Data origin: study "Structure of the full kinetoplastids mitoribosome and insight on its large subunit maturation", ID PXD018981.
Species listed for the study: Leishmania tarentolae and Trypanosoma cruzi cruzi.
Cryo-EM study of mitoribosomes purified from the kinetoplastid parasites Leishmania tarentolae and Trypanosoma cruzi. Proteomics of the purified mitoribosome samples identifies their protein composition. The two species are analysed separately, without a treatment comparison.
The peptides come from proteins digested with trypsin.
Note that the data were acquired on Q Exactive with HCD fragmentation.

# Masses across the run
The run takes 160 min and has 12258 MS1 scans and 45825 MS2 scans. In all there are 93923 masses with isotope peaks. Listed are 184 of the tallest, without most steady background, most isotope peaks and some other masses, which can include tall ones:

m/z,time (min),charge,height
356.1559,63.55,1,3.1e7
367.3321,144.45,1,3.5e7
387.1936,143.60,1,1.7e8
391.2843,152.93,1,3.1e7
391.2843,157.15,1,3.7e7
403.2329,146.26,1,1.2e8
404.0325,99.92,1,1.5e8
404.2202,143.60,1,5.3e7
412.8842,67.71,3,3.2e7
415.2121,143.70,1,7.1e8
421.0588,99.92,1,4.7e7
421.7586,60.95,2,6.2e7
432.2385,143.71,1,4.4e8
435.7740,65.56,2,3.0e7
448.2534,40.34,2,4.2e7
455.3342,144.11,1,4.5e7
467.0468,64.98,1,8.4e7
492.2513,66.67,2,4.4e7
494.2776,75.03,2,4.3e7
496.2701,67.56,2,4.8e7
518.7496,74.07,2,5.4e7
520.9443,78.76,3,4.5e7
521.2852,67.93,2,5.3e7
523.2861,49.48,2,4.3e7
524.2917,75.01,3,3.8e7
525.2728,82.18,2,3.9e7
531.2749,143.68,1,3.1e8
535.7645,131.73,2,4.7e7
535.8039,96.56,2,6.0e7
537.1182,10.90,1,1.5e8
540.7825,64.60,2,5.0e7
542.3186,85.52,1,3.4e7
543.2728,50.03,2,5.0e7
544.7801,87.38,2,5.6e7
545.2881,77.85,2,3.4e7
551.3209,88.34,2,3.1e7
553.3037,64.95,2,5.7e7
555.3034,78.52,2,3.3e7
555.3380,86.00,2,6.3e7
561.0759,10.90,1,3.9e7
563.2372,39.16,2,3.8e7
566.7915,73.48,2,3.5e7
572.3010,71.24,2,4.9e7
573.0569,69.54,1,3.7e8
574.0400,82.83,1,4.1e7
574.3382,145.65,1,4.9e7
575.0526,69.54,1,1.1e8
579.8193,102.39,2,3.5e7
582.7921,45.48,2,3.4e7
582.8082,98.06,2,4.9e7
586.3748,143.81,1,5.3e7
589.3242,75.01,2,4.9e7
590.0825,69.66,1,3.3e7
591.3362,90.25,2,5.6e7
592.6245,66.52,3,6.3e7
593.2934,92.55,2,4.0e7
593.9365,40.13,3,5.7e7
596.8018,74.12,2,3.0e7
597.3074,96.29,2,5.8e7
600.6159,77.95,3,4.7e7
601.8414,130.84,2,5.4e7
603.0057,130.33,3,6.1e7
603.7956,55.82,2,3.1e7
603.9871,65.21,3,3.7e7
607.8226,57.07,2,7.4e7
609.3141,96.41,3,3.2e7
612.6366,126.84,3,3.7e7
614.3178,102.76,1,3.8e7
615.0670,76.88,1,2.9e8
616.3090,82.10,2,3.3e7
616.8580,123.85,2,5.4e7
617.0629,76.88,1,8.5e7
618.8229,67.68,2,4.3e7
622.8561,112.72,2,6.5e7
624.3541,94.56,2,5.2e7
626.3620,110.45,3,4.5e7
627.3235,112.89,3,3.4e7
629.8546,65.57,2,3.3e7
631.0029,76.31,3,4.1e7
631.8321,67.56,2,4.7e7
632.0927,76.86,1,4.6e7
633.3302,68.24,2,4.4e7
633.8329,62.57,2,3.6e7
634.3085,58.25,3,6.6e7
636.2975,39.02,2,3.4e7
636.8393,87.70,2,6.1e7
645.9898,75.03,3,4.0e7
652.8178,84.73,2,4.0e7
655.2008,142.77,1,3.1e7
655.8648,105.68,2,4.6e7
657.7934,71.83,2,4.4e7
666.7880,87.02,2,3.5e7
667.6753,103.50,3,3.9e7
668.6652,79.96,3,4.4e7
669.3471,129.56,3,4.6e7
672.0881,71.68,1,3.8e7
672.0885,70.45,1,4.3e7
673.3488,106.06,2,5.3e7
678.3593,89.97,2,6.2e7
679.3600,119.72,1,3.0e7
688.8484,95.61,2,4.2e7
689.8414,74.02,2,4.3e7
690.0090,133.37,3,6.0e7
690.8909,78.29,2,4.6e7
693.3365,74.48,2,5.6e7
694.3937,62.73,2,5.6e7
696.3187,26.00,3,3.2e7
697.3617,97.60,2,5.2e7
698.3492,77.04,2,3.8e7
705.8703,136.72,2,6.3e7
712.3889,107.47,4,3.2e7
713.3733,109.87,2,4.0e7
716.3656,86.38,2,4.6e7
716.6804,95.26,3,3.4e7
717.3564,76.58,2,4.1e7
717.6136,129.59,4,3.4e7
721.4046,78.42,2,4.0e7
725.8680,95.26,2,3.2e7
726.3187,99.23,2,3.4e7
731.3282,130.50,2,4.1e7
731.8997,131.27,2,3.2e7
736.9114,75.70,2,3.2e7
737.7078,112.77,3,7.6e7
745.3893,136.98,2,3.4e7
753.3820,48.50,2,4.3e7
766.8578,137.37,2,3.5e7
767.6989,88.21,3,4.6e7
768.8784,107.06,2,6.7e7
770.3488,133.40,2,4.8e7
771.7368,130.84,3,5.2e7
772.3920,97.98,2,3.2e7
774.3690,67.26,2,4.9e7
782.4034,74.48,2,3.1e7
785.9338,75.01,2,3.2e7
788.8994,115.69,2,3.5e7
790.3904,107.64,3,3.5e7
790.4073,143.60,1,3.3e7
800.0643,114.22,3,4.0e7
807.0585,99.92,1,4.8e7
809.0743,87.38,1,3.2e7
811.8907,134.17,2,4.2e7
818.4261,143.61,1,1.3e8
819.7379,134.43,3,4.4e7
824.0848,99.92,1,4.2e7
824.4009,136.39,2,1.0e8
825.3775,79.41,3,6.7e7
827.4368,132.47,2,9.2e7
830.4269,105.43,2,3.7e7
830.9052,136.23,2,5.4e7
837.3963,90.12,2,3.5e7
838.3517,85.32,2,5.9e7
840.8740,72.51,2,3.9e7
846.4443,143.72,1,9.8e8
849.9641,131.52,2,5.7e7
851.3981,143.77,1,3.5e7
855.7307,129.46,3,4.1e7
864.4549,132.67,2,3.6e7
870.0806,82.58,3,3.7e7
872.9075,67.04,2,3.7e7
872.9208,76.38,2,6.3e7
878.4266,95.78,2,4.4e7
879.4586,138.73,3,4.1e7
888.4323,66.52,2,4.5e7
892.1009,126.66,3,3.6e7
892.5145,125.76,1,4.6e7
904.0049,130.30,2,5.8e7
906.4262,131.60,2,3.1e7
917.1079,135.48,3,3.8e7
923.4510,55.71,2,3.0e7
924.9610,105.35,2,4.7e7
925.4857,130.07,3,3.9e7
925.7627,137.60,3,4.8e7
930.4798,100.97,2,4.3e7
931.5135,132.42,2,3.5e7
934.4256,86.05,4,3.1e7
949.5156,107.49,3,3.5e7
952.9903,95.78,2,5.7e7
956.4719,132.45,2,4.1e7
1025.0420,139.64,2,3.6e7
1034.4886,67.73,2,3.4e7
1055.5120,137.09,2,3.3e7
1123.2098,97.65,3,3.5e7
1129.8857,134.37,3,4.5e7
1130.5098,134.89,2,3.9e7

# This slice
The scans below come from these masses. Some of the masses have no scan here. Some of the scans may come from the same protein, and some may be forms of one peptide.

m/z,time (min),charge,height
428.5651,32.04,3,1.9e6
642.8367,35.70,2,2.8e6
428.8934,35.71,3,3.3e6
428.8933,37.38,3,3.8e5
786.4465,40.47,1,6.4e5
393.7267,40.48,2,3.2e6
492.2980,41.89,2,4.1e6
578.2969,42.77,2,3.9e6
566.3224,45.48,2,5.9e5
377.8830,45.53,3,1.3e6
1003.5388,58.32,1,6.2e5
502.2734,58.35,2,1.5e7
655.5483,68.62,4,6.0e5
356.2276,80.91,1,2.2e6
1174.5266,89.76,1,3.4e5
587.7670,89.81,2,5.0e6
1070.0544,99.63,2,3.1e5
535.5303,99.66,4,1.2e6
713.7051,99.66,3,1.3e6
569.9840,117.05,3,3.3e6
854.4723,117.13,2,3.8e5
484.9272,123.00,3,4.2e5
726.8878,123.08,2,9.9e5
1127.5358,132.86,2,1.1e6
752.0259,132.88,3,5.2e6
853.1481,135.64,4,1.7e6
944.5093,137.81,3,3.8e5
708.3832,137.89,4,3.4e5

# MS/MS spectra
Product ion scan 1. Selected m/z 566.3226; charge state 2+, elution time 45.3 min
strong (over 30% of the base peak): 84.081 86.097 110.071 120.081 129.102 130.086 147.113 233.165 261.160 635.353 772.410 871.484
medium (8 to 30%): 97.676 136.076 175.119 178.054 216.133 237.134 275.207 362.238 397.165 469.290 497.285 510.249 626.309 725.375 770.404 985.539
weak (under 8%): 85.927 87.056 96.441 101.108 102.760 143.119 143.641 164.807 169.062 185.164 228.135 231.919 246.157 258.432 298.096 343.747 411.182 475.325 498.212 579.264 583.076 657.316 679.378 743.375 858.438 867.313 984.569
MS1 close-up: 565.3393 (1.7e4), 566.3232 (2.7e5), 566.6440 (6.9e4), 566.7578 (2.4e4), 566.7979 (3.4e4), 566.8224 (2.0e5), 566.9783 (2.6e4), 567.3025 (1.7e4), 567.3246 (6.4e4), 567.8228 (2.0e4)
First choice: FLVHC(cam)LSKK
Assignment confidence: very strong
Annotation: 84.081 [imm(K-NH3)] | 86.097 [imm(L/I)] | 101.108 [imm(K)] | 110.071 [imm(H)] | 120.081 [imm(F)] | 129.102 [y1-H2O] | 130.086 [y1-NH3] | 147.113 [y1] | 216.133 [internal SK] | 233.165 [a2] | 237.134 [internal VH] | 261.160 [b2] | 275.207 [y2] | 298.096 [internal HC(cam)] | 362.238 [y3] | 397.165 [internal VHC(cam)] | 411.182 [internal HC(cam)L] | 469.290 [a4] | 475.325 [y4] | 497.285 [b4] | 498.212 [internal HC(cam)LS] | 510.249 [internal LVHC(cam)] | 635.353 [y5] | 657.316 [b5] | 770.404 [b6] | 772.410 [y6] | 871.484 [y7] | 984.569 [y8] | 985.539 [b8]

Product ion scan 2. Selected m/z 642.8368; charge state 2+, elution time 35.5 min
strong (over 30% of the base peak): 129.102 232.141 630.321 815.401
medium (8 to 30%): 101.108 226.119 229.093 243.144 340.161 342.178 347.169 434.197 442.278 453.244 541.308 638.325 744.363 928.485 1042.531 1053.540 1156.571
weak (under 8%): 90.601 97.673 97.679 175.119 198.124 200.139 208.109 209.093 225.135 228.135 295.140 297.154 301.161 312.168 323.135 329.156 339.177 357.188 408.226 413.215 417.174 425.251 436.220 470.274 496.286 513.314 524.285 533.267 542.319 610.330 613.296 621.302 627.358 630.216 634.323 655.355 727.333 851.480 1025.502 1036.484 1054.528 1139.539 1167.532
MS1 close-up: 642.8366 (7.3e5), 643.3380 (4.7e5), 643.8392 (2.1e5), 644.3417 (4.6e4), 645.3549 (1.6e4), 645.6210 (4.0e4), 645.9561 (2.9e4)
First choice: KNNIANPVSN(deam)GR
Assignment confidence: very strong
Annotation: 101.108 [a1] | 175.119 [y1] | 200.139 [internal NI-CO] | 225.135 [b2-H2O] | 226.119 [b2-NH3] | 228.135 [internal NI] | 229.093 [internal NN] | 232.141 [y2] | 243.144 [b2] | 329.156 [y3-H2O] | 339.177 [b3-H2O] | 340.161 [b3-NH3] | 342.178 [internal NNI] | 347.169 [y3] | 357.188 [b3] | 413.215 [internal NNIA] | 417.174 [y4-NH3] | 434.197 [y4] | 442.278 [a4] | 453.244 [b4-NH3] | 470.274 [b4] | 513.314 [a5] | 524.285 [b5-NH3] | 533.267 [y5] | 541.308 [b5] | 613.296 [y6-NH3] | 627.358 [a6] | 630.321 [y6] | 634.323 [prec-NH3++] | 638.325 [b6-NH3] | 655.355 [b6] | 727.333 [y7-NH3] | 744.363 [y7] | 815.401 [y8] | 851.480 [b8] | 928.485 [y9] | 1025.502 [y10-NH3] | 1042.531 [y10] | 1053.540 [b10] | 1139.539 [y11-NH3] | 1156.571 [y11]

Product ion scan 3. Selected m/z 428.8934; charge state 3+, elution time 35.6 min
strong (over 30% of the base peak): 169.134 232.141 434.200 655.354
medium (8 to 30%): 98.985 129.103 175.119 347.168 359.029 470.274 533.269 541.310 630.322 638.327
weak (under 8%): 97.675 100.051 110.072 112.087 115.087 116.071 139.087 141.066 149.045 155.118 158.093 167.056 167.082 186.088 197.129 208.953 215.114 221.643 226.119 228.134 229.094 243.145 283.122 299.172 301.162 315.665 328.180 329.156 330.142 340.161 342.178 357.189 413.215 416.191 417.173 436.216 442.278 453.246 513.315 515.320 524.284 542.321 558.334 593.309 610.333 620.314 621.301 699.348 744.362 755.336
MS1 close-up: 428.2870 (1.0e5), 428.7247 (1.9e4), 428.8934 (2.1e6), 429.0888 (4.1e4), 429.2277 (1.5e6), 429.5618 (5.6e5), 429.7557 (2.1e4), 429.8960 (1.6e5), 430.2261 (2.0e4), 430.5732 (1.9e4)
The same neutral mass as scan 2, at another charge and at about the same time. The peaks in common include scan 2's b6, y1, y2, y3, y4, y5, y6 and y7.
First choice: KNNIANPVSN(deam)GR
Assignment confidence: very strong
Annotation: 112.087 [imm(R-NH3)] | 158.093 [y1-NH3] | 169.134 [internal PV-CO] | 175.119 [y1] | 186.088 [internal AN] | 197.129 [internal PV] | 215.114 [y2-NH3] | 226.119 [b2-NH3] | 228.134 [internal NI] | 229.094 [internal NN] | 232.141 [y2] | 243.145 [b2] | 299.172 [internal NIA] | 315.665 [y6++] | 328.180 [b6++] | 329.156 [y3-H2O] | 330.142 [y3-NH3] | 340.161 [b3-NH3] | 342.178 [internal NNI] | 347.168 [y3] | 357.189 [b3] | 413.215 [internal NNIA] | 416.191 [y4-H2O] | 417.173 [y4-NH3] | 434.200 [y4] | 442.278 [a4] | 453.246 [b4-NH3] | 470.274 [b4] | 513.315 [a5] | 524.284 [b5-NH3] | 533.269 [y5] | 541.310 [b5] | 630.322 [y6] | 638.327 [b6-NH3] | 655.354 [b6] | 744.362 [y7]

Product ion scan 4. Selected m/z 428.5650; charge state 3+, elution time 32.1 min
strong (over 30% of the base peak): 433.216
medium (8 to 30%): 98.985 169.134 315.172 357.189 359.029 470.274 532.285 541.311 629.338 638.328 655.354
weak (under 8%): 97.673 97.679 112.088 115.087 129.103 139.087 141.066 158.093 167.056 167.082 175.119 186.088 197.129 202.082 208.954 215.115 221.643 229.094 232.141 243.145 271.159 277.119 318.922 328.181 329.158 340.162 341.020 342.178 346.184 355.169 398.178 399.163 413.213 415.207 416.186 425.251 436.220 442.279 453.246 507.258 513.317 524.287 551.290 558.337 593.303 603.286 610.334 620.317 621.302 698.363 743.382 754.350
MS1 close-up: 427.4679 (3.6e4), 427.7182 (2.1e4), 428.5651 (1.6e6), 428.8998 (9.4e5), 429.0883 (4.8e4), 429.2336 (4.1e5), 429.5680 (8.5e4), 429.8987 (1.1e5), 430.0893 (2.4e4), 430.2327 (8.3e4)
Against scan 3, the neutral mass is about 0.99 Da lighter. The peaks in common include scan 3's b2, b3, b4, b5, b6, b6++, y1 and y2. Shifted by that mass, divided by the ion's charge: that scan's y3 to 346.184, y4 to 433.216, y5 to 532.285, y6 to 629.338, y6++ to 315.172.
First choice: KNNIANPVSNGR
Assignment confidence: very strong
Annotation: 112.088 [imm(R-NH3)] | 158.093 [y1-NH3] | 169.134 [internal PV-CO] | 175.119 [y1] | 186.088 [internal AN] | 197.129 [internal PV] | 202.082 [internal SN] | 215.115 [y2-NH3] | 229.094 [internal NN] | 232.141 [y2] | 243.145 [b2] | 271.159 [b5++] | 315.172 [y6++] | 328.181 [b6++] | 329.158 [y3-NH3] | 340.162 [b3-NH3] | 342.178 [internal NNI] | 346.184 [y3] | 357.189 [b3] | 413.213 [internal NNIA] | 415.207 [y4-H2O] | 416.186 [y4-NH3] | 433.216 [y4] | 442.279 [a4] | 453.246 [b4-NH3] | 470.274 [b4] | 513.317 [a5] | 524.287 [b5-NH3] | 532.285 [y5] | 541.311 [b5] | 629.338 [y6] | 638.328 [b6-NH3] | 655.354 [b6] | 743.382 [y7]

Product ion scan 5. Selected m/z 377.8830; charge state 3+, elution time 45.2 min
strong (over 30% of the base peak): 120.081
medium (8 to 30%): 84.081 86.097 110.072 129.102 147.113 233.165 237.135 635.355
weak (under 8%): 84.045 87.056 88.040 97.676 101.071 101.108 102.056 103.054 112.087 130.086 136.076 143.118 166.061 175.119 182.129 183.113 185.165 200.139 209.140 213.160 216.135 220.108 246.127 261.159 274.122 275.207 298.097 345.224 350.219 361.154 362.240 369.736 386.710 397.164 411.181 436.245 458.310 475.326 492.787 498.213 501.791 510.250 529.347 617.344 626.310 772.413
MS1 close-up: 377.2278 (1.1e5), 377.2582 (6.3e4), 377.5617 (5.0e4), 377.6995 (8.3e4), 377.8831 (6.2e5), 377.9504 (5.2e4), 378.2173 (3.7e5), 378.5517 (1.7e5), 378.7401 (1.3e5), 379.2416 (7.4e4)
The same neutral mass as scan 1, in a different charge state and at about the same time. Shared peaks include that scan's b2, y1, y2, y3, y4, y5 and y6.
First choice: FLVHC(cam)LSKK
Assignment confidence: very strong
Annotation: 84.081 [imm(K-NH3)] | 86.097 [imm(L/I)] | 101.108 [imm(K)] | 110.072 [imm(H)] | 120.081 [imm(F)] | 129.102 [y1-H2O] | 130.086 [y1-NH3] | 147.113 [y1] | 185.165 [internal LV-CO] | 209.140 [internal VH-CO] | 213.160 [internal LV] | 216.135 [internal SK] | 233.165 [a2] | 237.135 [internal VH] | 246.127 [internal C(cam)L-CO] | 261.159 [b2] | 274.122 [internal C(cam)L] | 275.207 [y2] | 298.097 [internal HC(cam)] | 350.219 [internal LVH] | 361.154 [internal C(cam)LS] | 362.240 [y3] | 386.710 [y6++] | 397.164 [internal VHC(cam)] | 411.181 [internal HC(cam)L] | 436.245 [y7++] | 475.326 [y4] | 492.787 [y8++] | 498.213 [internal HC(cam)LS] | 510.250 [internal LVHC(cam)] | 617.344 [y5-H2O] | 635.355 [y5] | 772.413 [y6]

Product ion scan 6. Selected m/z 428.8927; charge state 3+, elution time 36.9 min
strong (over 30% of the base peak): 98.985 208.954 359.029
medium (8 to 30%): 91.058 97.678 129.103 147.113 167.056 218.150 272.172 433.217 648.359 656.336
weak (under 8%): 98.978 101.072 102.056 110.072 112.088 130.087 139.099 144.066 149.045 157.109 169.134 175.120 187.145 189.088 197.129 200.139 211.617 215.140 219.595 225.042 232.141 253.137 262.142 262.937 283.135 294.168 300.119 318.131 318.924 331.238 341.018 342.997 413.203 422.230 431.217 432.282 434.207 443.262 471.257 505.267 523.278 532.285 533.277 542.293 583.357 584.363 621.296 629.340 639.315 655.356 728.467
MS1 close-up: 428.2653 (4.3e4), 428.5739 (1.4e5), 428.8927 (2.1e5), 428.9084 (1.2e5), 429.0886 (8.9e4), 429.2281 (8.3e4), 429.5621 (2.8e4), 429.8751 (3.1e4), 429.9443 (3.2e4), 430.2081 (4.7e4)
Relative to scan 4, the neutral mass is about 0.98 Da heavier. The peaks in common include scan 4's y1, y2, y4, y5 and y6. Shifted by that mass: that scan's b4 to 471.257, b5 to 542.293, b6 to 656.336.
First choice: KN(deam)NIANPVSNGR
Assignment confidence: weak
Other contenders: KNN(deam)IANPVSNGR [weak]
The fragments leave the site open.
Annotation for the leading candidate: 112.088 [imm(R-NH3)] | 157.109 [y1-H2O] | 175.120 [y1] | 232.141 [y2] | 433.217 [y4] | 443.262 [a4] | 471.257 [b4] | 532.285 [y5] | 542.293 [b5] | 629.340 [y6] | 639.315 [b6-NH3] | 656.336 [b6]

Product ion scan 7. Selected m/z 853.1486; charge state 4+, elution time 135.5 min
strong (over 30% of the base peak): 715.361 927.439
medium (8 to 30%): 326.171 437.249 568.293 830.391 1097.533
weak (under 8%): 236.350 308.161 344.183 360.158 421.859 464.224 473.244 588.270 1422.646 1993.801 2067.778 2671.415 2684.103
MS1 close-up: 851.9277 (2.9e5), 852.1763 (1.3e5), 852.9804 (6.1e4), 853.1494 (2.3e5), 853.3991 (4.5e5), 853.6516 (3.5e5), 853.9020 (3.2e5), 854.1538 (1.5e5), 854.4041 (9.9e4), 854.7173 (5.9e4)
First choice: ETLFDYGDSKNQIAHDDSIYGLPDFMYVR
Assignment confidence: strong
Annotation: 326.171 [b3-H2O] | 344.183 [b3] | 360.158 [internal PDF] | 437.249 [y3] | 464.224 [y7++] | 473.244 [b4-H2O] | 568.293 [y4] | 588.270 [b5-H2O] | 715.361 [y5] | 830.391 [y6] | 927.439 [y7]

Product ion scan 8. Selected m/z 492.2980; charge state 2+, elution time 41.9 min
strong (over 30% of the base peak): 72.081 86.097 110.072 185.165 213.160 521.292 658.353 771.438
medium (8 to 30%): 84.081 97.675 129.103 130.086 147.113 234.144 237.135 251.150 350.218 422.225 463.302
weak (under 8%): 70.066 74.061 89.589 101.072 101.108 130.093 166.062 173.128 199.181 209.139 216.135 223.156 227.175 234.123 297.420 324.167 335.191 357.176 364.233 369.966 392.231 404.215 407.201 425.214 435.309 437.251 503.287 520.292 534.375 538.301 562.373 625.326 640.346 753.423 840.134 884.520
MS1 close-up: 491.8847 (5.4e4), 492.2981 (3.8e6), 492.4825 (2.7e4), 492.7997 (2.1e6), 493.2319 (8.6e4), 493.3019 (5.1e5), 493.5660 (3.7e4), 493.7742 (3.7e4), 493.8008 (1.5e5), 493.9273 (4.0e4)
First choice: VLLHVSTSK
Assignment confidence: very strong
Annotation: 72.081 [imm(V)] | 74.061 [imm(T)] | 84.081 [imm(K-NH3)] | 86.097 [imm(L/I)] | 101.108 [imm(K)] | 110.072 [imm(H)] | 129.103 [y1-H2O] | 130.086 [y1-NH3] | 147.113 [y1] | 185.165 [a2] | 199.181 [internal LL-CO] | 209.139 [internal HV-CO] | 213.160 [b2] | 216.135 [y2-H2O] | 223.156 [internal LH-CO] | 227.175 [internal LL] | 234.144 [y2] | 237.135 [internal HV] | 251.150 [internal LH] | 324.167 [internal HVS] | 335.191 [y3] | 350.218 [internal LHV] | 364.233 [internal LLH] | 404.215 [y4-H2O] | 422.225 [y4] | 425.214 [internal HVST] | 435.309 [a4] | 437.251 [internal LHVS] | 463.302 [b4] | 503.287 [y5-H2O] | 521.292 [y5] | 534.375 [a5] | 562.373 [b5] | 640.346 [y6-H2O] | 658.353 [y6] | 753.423 [y7-H2O] | 771.438 [y7] | 884.520 [y8]

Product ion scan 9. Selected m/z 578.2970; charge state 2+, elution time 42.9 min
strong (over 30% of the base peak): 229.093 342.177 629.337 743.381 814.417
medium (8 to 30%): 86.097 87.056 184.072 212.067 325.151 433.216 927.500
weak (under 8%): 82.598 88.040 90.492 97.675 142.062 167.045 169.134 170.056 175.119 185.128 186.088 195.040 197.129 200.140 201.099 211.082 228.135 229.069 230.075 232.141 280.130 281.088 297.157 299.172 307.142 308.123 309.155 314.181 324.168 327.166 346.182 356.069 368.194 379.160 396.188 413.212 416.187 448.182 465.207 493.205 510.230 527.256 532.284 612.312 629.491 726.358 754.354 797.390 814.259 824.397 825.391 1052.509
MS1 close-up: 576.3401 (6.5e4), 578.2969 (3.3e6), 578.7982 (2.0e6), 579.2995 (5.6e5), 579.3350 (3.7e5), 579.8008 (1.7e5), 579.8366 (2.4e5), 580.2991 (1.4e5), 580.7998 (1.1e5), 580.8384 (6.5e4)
Compared with scan 4, this peptide measures about 128.09 Da lighter. Recurring here: that scan's y1, y2, y3, y4, y5, y6 and y7. Shifted by that mass: that scan's b3 to 229.093 (b2 here), b4 to 342.177 (b3 here), b5 to 413.212 (b4 here), b6 to 527.256 (b5 here).
First choice: NNIANPVSNGR
Assignment confidence: very strong
Annotation: 86.097 [imm(L/I)] | 87.056 [a1] | 169.134 [internal PV-CO] | 175.119 [y1] | 185.128 [internal IA] | 186.088 [internal AN] | 197.129 [internal PV] | 200.140 [internal NI-CO] | 201.099 [a2] | 211.082 [b2-H2O] | 212.067 [b2-NH3] | 228.135 [internal NI] | 229.093 [b2] | 232.141 [y2] | 299.172 [internal NIA] | 314.181 [a3] | 324.168 [b3-H2O] | 325.151 [b3-NH3] | 342.177 [b3] | 346.182 [y3] | 396.188 [b4-NH3] | 413.212 [b4] | 416.187 [y4-NH3] | 433.216 [y4] | 510.230 [b5-NH3] | 527.256 [b5] | 532.284 [y5] | 612.312 [y6-NH3] | 629.337 [y6] | 726.358 [y7-NH3] | 743.381 [y7] | 797.390 [y8-NH3] | 814.417 [y8] | 927.500 [y9]

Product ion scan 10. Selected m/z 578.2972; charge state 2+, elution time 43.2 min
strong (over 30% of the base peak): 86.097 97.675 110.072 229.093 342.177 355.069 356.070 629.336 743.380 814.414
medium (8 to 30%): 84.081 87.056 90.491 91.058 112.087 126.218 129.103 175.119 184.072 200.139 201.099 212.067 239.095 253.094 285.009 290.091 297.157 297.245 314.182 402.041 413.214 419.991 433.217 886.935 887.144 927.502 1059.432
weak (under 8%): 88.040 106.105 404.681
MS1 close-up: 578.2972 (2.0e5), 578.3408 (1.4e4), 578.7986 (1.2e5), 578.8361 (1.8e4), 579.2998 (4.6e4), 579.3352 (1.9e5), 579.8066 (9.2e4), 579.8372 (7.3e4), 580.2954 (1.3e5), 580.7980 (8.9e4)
Same precursor as scan 9 and at about the same time. The peaks in common include that scan's b3, b4, y1, y4, y6, y7, y8 and y9.
First choice: NNIANPVSNGR
Assignment confidence: very strong
Annotation: 86.097 [imm(L/I)] | 87.056 [a1] | 112.087 [imm(R-NH3)] | 175.119 [y1] | 201.099 [a2] | 212.067 [b2-NH3] | 229.093 [b2] | 314.182 [a3] | 342.177 [b3] | 413.214 [b4] | 433.217 [y4] | 629.336 [y6] | 743.380 [y7] | 814.414 [y8] | 927.502 [y9]

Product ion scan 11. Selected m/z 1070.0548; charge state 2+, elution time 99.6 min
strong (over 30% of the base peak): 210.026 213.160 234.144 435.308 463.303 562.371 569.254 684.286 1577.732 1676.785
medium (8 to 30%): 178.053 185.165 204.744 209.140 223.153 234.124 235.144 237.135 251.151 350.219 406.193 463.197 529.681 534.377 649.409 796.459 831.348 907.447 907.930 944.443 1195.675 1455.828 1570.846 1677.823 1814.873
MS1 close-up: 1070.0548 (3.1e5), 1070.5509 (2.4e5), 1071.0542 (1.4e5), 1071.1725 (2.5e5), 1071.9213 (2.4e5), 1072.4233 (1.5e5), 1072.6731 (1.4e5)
Compared with scan 8, this peptide measures about 1155.51 Da heavier. The peaks in common include that scan's b2, b4, b5 and y2. Moved by the same mass: that scan's y4 to 1577.732 (y14 here), y5 to 1676.785 (y15 here).
First choice: VLLHVSTSKETLFDYGDSK
Assignment confidence: very strong
Annotation: 185.165 [a2] | 209.140 [internal HV-CO] | 213.160 [b2] | 223.153 [internal LH-CO] | 234.144 [y2] | 237.135 [internal HV] | 251.151 [internal LH] | 350.219 [internal LHV] | 406.193 [y4] | 435.308 [a4] | 463.303 [b4] | 534.377 [a5] | 562.371 [b5] | 569.254 [y5] | 649.409 [b6] | 684.286 [y6] | 831.348 [y7] | 907.447 [y16++] | 944.443 [y8] | 1195.675 [b11] | 1455.828 [b13] | 1570.846 [b14] | 1577.732 [y14] | 1676.785 [y15]

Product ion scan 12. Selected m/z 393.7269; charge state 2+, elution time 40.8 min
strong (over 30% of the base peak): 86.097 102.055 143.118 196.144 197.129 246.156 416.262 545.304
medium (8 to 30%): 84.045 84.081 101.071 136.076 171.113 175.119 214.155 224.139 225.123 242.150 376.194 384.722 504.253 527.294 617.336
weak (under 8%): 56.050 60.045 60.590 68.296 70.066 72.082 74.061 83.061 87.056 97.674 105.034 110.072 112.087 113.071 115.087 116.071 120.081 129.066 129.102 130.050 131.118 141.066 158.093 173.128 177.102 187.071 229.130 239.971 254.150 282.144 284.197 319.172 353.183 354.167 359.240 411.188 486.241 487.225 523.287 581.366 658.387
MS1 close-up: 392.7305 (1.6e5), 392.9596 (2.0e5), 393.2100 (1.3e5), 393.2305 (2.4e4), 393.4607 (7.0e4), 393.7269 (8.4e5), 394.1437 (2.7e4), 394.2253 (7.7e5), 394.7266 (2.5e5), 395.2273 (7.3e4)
First choice: QLEGIAR
Assignment confidence: very strong
Annotation: 84.045 [imm(E-H2O)] | 86.097 [imm(L/I)] | 101.071 [a1] | 102.055 [imm(E)] | 112.087 [imm(R-NH3)] | 143.118 [internal GI-CO] | 158.093 [y1-NH3] | 171.113 [internal GI] | 175.119 [y1] | 187.071 [internal EG] | 214.155 [a2] | 224.139 [b2-H2O] | 225.123 [b2-NH3] | 229.130 [y2-NH3] | 242.150 [b2] | 246.156 [y2] | 353.183 [b3-H2O] | 354.167 [b3-NH3] | 359.240 [y3] | 384.722 [prec-H2O++] | 411.188 [b4-NH3] | 416.262 [y4] | 523.287 [b5-H2O] | 527.294 [y5-H2O] | 545.304 [y5] | 658.387 [y6]

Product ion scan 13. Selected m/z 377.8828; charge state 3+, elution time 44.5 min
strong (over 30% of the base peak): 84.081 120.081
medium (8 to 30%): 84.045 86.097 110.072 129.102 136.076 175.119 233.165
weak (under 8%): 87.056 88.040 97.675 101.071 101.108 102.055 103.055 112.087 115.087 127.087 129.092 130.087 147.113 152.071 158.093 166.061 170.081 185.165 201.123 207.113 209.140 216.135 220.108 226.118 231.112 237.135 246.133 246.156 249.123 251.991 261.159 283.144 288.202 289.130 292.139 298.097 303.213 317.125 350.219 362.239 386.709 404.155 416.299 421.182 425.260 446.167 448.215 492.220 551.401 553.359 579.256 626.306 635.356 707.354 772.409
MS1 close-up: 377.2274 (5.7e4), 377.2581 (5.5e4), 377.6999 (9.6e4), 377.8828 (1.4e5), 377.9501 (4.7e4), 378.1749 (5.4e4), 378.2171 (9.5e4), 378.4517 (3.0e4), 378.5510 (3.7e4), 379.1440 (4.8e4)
The same precursor as scan 5. The peaks in common include that scan's b2, y1, y3, y5, y6 and y6++.
First choice: FLVHC(cam)LSKK
Assignment confidence: very strong
Annotation: 84.081 [imm(K-NH3)] | 86.097 [imm(L/I)] | 101.108 [imm(K)] | 110.072 [imm(H)] | 120.081 [imm(F)] | 129.102 [y1-H2O] | 130.087 [y1-NH3] | 147.113 [y1] | 201.123 [internal LS] | 209.140 [internal VH-CO] | 216.135 [internal SK] | 233.165 [a2] | 237.135 [internal VH] | 261.159 [b2] | 298.097 [internal HC(cam)] | 350.219 [internal LVH] | 362.239 [y3] | 386.709 [y6++] | 635.356 [y5] | 772.409 [y6]

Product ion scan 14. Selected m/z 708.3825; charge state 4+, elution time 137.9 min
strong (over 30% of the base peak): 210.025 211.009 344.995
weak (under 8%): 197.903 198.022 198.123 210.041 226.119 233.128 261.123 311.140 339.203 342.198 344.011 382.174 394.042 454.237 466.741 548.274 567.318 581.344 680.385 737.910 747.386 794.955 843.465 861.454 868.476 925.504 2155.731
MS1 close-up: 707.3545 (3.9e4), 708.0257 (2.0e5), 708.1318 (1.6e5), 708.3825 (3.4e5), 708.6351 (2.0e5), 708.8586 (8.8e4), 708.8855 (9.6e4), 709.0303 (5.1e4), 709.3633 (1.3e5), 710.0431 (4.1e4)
First choice: YPQIDLIHDFLGLNVVSGYRPSLGR at M+1
Assignment confidence: weak
Annotation: 233.128 [a2] | 261.123 [b2] | 548.274 [b9++] | 737.910 [y14++] | 843.465 [b7] | 861.454 [b15-NH3++] | 925.504 [y17++]

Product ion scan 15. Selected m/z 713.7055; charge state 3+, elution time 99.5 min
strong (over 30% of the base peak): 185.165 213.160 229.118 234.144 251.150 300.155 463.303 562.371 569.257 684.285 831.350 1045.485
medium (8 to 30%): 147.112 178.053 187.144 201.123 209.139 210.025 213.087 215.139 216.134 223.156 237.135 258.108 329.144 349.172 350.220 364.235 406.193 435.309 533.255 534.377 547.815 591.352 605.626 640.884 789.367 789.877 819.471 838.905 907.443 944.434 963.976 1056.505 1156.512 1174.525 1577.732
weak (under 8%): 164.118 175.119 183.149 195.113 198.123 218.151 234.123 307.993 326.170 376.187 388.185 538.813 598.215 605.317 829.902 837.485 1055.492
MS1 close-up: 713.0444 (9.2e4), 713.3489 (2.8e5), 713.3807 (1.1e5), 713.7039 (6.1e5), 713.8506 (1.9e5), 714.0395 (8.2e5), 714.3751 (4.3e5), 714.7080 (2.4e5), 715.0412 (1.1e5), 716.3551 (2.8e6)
The same neutral mass as scan 11, in a different charge state and at about the same time. Recurring here: scan 11's b5, y2, y4, y5, y6, y7, y8 and y14.
First choice: VLLHVSTSKETLFDYGDSK
Assignment confidence: very strong
Annotation: 147.112 [y1] | 185.165 [a2] | 187.144 [internal TL-CO] | 209.139 [internal HV-CO] | 213.160 [b2] | 215.139 [internal TL] | 216.134 [y2-H2O] | 223.156 [internal LH-CO] | 234.144 [y2] | 237.135 [internal HV] | 251.150 [internal LH] | 349.172 [y3] | 350.220 [internal LHV] | 364.235 [internal LLH] | 376.187 [internal LFD] | 388.185 [y4-H2O] | 406.193 [y4] | 435.309 [a4] | 463.303 [b4] | 534.377 [a5] | 538.813 [b10-H2O++] | 547.815 [b10++] | 562.371 [b5] | 569.257 [y5] | 684.285 [y6] | 789.367 [y14++] | 819.471 [b8-H2O] | 829.902 [y15-H2O++] | 831.350 [y7] | 837.485 [b8] | 838.905 [y15++] | 944.434 [y8] | 963.976 [y17++] | 1045.485 [y9] | 1156.512 [y10-H2O] | 1174.525 [y10] | 1577.732 [y14]

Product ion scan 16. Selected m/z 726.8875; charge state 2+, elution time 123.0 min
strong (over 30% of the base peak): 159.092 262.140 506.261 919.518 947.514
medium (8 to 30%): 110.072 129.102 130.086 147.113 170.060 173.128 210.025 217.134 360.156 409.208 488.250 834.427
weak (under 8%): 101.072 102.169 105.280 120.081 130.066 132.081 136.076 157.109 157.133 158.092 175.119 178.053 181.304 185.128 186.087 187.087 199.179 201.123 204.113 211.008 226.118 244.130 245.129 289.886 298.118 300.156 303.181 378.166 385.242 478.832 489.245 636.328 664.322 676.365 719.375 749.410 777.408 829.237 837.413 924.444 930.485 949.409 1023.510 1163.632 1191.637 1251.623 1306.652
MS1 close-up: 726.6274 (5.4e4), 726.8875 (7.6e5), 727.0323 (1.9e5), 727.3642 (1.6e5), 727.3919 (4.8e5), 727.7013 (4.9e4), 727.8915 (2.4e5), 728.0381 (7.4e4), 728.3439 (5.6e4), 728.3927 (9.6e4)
First choice: RC(cam)SFILGIPFDK
Assignment confidence: very strong
Annotation: 120.081 [imm(F)] | 129.102 [y1-H2O] | 130.086 [y1-NH3] | 147.113 [y1] | 217.134 [internal PF-CO] | 244.130 [y2-H2O] | 245.129 [internal PF] | 262.140 [y2] | 360.156 [internal PFD] | 409.208 [y3] | 488.250 [y4-H2O] | 506.261 [y4] | 636.328 [a5] | 664.322 [b5] | 676.365 [y6] | 749.410 [a6] | 777.408 [b6] | 834.427 [b7] | 919.518 [a8] | 930.485 [b8-NH3] | 947.514 [b8] | 1163.632 [a10] | 1191.637 [b10] | 1306.652 [b11]

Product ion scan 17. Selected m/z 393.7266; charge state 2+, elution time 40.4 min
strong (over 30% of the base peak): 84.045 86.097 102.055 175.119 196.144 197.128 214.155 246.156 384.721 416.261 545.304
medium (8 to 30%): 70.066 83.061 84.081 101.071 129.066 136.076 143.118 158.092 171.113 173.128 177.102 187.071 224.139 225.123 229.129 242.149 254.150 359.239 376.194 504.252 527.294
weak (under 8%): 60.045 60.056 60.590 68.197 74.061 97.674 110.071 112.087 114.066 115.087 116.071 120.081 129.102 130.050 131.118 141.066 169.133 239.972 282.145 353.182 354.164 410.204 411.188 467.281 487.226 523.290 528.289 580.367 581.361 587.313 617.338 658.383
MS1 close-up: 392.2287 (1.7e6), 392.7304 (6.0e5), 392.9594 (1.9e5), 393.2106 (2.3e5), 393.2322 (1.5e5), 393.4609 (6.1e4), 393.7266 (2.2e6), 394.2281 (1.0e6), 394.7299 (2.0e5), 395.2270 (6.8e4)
Same precursor as scan 12 and at about the same time. Recurring here: scan 12's b2, y1, y2, y3, y4, y5 and y6.
First choice: QLEGIAR
Assignment confidence: very strong
Annotation: 84.045 [imm(E-H2O)] | 86.097 [imm(L/I)] | 101.071 [a1] | 102.055 [imm(E)] | 112.087 [imm(R-NH3)] | 143.118 [internal GI-CO] | 158.092 [y1-NH3] | 171.113 [internal GI] | 175.119 [y1] | 187.071 [internal EG] | 214.155 [a2] | 224.139 [b2-H2O] | 225.123 [b2-NH3] | 229.129 [y2-NH3] | 242.149 [b2] | 246.156 [y2] | 353.182 [b3-H2O] | 354.164 [b3-NH3] | 359.239 [y3] | 384.721 [prec-H2O++] | 410.204 [b4-H2O] | 411.188 [b4-NH3] | 416.261 [y4] | 523.290 [b5-H2O] | 527.294 [y5-H2O] | 545.304 [y5] | 658.383 [y6]

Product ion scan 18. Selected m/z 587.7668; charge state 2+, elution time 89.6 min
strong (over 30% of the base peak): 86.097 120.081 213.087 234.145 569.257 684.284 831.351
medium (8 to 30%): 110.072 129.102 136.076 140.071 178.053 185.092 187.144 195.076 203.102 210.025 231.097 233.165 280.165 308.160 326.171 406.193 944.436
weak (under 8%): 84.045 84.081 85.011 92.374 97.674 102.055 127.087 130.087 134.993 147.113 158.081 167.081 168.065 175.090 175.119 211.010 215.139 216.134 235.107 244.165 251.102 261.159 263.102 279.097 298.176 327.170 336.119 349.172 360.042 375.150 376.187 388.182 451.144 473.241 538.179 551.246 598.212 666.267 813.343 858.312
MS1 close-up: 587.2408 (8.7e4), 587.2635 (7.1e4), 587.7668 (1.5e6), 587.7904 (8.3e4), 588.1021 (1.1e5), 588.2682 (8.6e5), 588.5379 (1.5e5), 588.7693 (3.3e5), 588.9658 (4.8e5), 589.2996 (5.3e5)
Compared with scan 15, this peptide measures about 964.58 Da lighter. The peaks in common include that scan's y1, y2, y3, y4, y5, y6, y7 and y8.
First choice: ETLFDYGDSK
Assignment confidence: very strong
Annotation: 84.045 [imm(E-H2O)] | 84.081 [imm(K-NH3)] | 86.097 [imm(L/I)] | 102.055 [a1] | 120.081 [imm(F)] | 129.102 [y1-H2O] | 130.087 [y1-NH3] | 136.076 [imm(Y)] | 147.113 [y1] | 187.144 [internal TL-CO] | 203.102 [a2] | 213.087 [b2-H2O] | 215.139 [internal TL] | 216.134 [y2-H2O] | 231.097 [b2] | 233.165 [internal LF-CO] | 234.145 [y2] | 235.107 [internal FD-CO] | 251.102 [internal DY-CO] | 261.159 [internal LF] | 263.102 [internal FD] | 279.097 [internal DY] | 326.171 [b3-H2O] | 336.119 [internal DYG] | 349.172 [y3] | 376.187 [internal LFD] | 388.182 [y4-H2O] | 406.193 [y4] | 451.144 [internal DYGD] | 473.241 [b4-H2O] | 551.246 [y5-H2O] | 569.257 [y5] | 666.267 [y6-H2O] | 684.284 [y6] | 813.343 [y7-H2O] | 831.351 [y7] | 944.436 [y8]

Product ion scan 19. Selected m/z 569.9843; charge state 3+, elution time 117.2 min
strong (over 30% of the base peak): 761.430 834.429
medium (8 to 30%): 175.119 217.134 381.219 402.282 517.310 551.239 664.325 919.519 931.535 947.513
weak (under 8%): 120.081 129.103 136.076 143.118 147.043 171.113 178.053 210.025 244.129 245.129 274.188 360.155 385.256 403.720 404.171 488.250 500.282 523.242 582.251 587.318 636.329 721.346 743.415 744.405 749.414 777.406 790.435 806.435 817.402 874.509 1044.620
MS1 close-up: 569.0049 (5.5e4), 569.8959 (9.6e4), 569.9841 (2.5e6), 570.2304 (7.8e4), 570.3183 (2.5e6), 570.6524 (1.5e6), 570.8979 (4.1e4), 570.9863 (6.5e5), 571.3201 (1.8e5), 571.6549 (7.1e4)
Compared with scan 16, the neutral mass is about 255.17 Da heavier. The peaks in common include scan 16's b5, b6, b7 and b8. Moved by the same mass: that scan's y1 to 402.282 (y3 here), y2 to 517.310 (y4 here), y4 to 761.430 (y6 here), y6 to 931.535 (y8 here).
First choice: RC(cam)SFILGIPFDKVR
Assignment confidence: very strong
Annotation: 120.081 [imm(F)] | 143.118 [internal LG-CO] | 171.113 [internal LG] | 175.119 [y1] | 217.134 [internal PF-CO] | 244.129 [internal DK] | 245.129 [internal PF] | 274.188 [y2] | 360.155 [internal PFD] | 381.219 [y6++] | 385.256 [y3-NH3] | 402.282 [y3] | 404.171 [b3] | 488.250 [internal PFDK] | 500.282 [y4-NH3] | 517.310 [y4] | 523.242 [a4] | 551.239 [b4] | 587.318 [b10-H2O++] | 636.329 [a5] | 664.325 [b5] | 743.415 [y6-H2O] | 744.405 [y6-NH3] | 749.414 [a6] | 761.430 [y6] | 777.406 [b6] | 806.435 [a7] | 817.402 [b7-NH3] | 834.429 [b7] | 874.509 [y7] | 919.519 [a8] | 931.535 [y8] | 947.513 [b8] | 1044.620 [y9]

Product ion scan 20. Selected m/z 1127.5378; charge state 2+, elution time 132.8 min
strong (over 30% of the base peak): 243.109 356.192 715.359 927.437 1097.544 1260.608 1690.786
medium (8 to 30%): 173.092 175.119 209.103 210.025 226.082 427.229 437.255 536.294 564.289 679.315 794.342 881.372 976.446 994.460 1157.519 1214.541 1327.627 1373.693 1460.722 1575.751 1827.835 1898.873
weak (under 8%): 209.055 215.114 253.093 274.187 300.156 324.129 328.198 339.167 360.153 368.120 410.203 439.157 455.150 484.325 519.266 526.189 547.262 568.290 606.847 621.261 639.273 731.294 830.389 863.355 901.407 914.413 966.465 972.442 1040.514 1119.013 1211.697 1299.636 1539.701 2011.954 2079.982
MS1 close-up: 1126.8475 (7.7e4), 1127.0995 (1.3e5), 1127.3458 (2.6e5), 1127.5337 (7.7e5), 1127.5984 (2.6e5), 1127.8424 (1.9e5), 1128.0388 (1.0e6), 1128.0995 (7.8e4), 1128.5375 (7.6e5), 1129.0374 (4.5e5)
Compared with scan 7, this peptide measures about 1155.50 Da lighter. The peaks in common include that scan's y3, y4, y5, y6 and y7.
First choice: NQIAHDDSIYGLPDFMYVR
Assignment confidence: very strong
Annotation: 175.119 [y1] | 209.103 [internal AH] | 215.114 [a2] | 226.082 [b2-NH3] | 243.109 [b2] | 253.093 [internal HD] | 274.187 [y2] | 324.129 [internal AHD] | 328.198 [a3] | 339.167 [b3-NH3] | 356.192 [b3] | 360.153 [internal PDF] | 368.120 [internal HDD] | 410.203 [b4-NH3] | 427.229 [b4] | 437.255 [y3] | 439.157 [internal AHDD] | 455.150 [internal HDDS] | 536.294 [a5] | 547.262 [b5-NH3] | 564.289 [b5] | 568.290 [y4] | 679.315 [b6] | 715.359 [y5] | 794.342 [b7] | 830.389 [y6] | 881.372 [b8] | 914.413 [y15++] | 927.437 [y7] | 966.465 [a9] | 976.446 [b9-H2O] | 994.460 [b9] | 1040.514 [y8] | 1097.544 [y9] | 1119.013 [prec-NH3++] | 1157.519 [b10] | 1214.541 [b11] | 1260.608 [y10] | 1299.636 [a12] | 1327.627 [b12] | 1373.693 [y11] | 1460.722 [y12] | 1539.701 [b14] | 1575.751 [y13] | 1690.786 [y14] | 1827.835 [y15] | 1898.873 [y16] | 2011.954 [y17]

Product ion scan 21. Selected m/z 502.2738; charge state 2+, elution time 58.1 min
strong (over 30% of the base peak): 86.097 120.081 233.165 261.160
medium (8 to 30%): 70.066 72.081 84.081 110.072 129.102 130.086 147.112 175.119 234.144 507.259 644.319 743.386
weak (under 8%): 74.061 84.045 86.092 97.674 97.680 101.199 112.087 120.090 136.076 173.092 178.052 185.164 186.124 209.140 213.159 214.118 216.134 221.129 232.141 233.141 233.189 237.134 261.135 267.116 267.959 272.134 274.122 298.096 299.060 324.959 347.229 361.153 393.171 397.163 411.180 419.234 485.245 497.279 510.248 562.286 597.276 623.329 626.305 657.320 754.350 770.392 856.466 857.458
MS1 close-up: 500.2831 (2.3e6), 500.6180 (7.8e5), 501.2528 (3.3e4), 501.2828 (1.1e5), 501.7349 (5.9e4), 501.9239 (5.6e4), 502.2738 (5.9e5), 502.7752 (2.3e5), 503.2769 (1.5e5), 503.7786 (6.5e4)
Compared with scan 13, this peptide measures about 128.09 Da lighter. Shared peaks include that scan's b2 and y1. Moved by the same mass: scan 13's y3 to 234.144 (y2 here), y5 to 507.259 (y4 here), y6 to 644.319 (y5 here).
First choice: FLVHC(cam)LSK
Assignment confidence: very strong
Annotation: 72.081 [imm(V)] | 84.081 [imm(K-NH3)] | 86.097 [imm(L/I)] | 110.072 [imm(H)] | 120.081 [imm(F)] | 129.102 [y1-H2O] | 130.086 [y1-NH3] | 147.112 [y1] | 185.164 [internal LV-CO] | 209.140 [internal VH-CO] | 213.159 [internal LV] | 216.134 [y2-H2O] | 233.165 [a2] | 234.144 [y2] | 237.134 [internal VH] | 261.160 [b2] | 274.122 [internal C(cam)L] | 298.096 [internal HC(cam)] | 347.229 [y3] | 361.153 [internal C(cam)LS] | 397.163 [internal VHC(cam)] | 411.180 [internal HC(cam)L] | 497.279 [b4] | 507.259 [y4] | 510.248 [internal LVHC(cam)] | 626.305 [y5-H2O] | 644.319 [y5] | 657.320 [b5] | 743.386 [y6] | 770.392 [b6] | 856.466 [y7]

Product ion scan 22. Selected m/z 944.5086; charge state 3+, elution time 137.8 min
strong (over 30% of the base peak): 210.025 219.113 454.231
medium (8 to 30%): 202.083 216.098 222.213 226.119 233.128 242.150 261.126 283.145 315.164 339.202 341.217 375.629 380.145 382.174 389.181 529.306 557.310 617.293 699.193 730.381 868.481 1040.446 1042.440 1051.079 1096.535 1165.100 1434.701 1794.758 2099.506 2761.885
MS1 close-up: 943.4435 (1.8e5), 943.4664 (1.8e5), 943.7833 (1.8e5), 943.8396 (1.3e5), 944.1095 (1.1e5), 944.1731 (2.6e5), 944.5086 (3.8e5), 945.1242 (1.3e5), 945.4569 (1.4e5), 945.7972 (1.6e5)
First choice: YPQIDLIHDFLGLN(deam)VVSGYRPSLGR at M+1
Assignment confidence: weak
Other contenders: YPQIDLIHDFLGLNVVSGYRPSLGR at M+2 [very weak]
The 1 Da shift has two readings: isotope or deamidation.
Annotation for the leading candidate: 233.128 [a2] | 261.126 [b2] | 339.202 [internal PQI] | 389.181 [b3] | 454.231 [internal PQID] | 529.306 [y5] | 617.293 [b5] | 730.381 [b6] | 868.481 [y16++] | 1051.079 [y19++] | 1165.100 [y21++]

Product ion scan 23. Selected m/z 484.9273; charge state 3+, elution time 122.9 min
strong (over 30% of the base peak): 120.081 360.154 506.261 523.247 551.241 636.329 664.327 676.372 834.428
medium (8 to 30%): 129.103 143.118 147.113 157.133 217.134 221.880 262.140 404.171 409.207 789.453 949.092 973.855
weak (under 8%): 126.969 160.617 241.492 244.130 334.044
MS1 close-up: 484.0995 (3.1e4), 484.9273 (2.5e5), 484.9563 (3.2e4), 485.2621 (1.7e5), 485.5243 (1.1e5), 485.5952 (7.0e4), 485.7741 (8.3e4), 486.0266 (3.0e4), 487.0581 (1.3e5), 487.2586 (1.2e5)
The same neutral mass as scan 16, in a different charge state and at about the same time. Shared peaks include that scan's b5, b7, y1, y2, y3, y4 and y6.
First choice: RC(cam)SFILGIPFDK
Assignment confidence: very strong
Annotation: 120.081 [imm(F)] | 129.103 [y1-H2O] | 147.113 [y1] | 244.130 [y2-H2O] | 262.140 [y2] | 360.154 [internal PFD] | 404.171 [b3] | 409.207 [y3] | 506.261 [y4] | 523.247 [a4] | 551.241 [b4] | 636.329 [a5] | 664.327 [b5] | 676.372 [y6] | 789.453 [y7] | 834.428 [b7]

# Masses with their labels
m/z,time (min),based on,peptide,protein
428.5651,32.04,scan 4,KNNIANPVSNGR,Uncharacterized protein (A0A640KPI4)
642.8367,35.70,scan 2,KNNIANPVSN(deam)GR,Uncharacterized protein (A0A640KPI4)
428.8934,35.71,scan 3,KNNIANPVSN(deam)GR,Uncharacterized protein (A0A640KPI4)
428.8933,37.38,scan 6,KN(deam)NIANPVSNGR (site uncertain),Uncharacterized protein (A0A640KPI4)
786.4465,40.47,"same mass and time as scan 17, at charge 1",QLEGIAR,Uncharacterized protein (A0A640KPI4)
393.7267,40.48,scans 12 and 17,QLEGIAR,Uncharacterized protein (A0A640KPI4)
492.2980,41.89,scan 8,VLLHVSTSK,Uncharacterized protein (A0A640KPI4)
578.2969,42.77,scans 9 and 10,NNIANPVSNGR,Uncharacterized protein (A0A640KPI4)
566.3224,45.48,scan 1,FLVHC(cam)LSKK,Uncharacterized protein (A0A640KPI4)
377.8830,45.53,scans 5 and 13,FLVHC(cam)LSKK,Uncharacterized protein (A0A640KPI4)
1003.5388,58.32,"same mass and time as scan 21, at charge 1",FLVHC(cam)LSK,Uncharacterized protein (A0A640KPI4)
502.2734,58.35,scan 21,FLVHC(cam)LSK,Uncharacterized protein (A0A640KPI4)
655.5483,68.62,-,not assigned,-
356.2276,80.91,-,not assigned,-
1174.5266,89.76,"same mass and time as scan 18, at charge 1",ETLFDYGDSK,Uncharacterized protein (A0A640KPI4)
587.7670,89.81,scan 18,ETLFDYGDSK,Uncharacterized protein (A0A640KPI4)
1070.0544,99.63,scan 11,VLLHVSTSKETLFDYGDSK,Uncharacterized protein (A0A640KPI4)
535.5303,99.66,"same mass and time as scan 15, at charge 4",VLLHVSTSKETLFDYGDSK,Uncharacterized protein (A0A640KPI4)
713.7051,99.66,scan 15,VLLHVSTSKETLFDYGDSK,Uncharacterized protein (A0A640KPI4)
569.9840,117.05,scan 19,RC(cam)SFILGIPFDKVR,Uncharacterized protein (A0A640KPI4)
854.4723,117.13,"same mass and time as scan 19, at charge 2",RC(cam)SFILGIPFDKVR,Uncharacterized protein (A0A640KPI4)
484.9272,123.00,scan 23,RC(cam)SFILGIPFDK,Uncharacterized protein (A0A640KPI4)
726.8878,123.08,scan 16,RC(cam)SFILGIPFDK,Uncharacterized protein (A0A640KPI4)
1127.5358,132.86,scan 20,NQIAHDDSIYGLPDFMYVR,Uncharacterized protein (A0A640KPI4)
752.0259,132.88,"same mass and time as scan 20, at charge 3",NQIAHDDSIYGLPDFMYVR,Uncharacterized protein (A0A640KPI4)
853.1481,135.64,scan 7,ETLFDYGDSKNQIAHDDSIYGLPDFMYVR,Uncharacterized protein (A0A640KPI4)
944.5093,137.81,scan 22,YPQIDLIHDFLGLN(deam)VVSGYRPSLGR at M+1 (uncertain),Uncharacterized protein (A0A640KPI4)
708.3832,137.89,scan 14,YPQIDLIHDFLGLNVVSGYRPSLGR at M+1 (uncertain),"Uncharacterized protein (A0A640KPI4), if the peptide is right"

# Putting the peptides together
- Scans 1, 2, 3, 4, 5, 6, 7, 8, 9, 10, 11, 12, 13, 15, 16, 17, 18, 19, 20, 21, 22 and 23: 13 peptides of Uncharacterized protein (LtaPh_3032500, A0A640KPI4). These scans cover residues 338-420 and 446-466 of its 533 residues. Scan 14 may belong here too.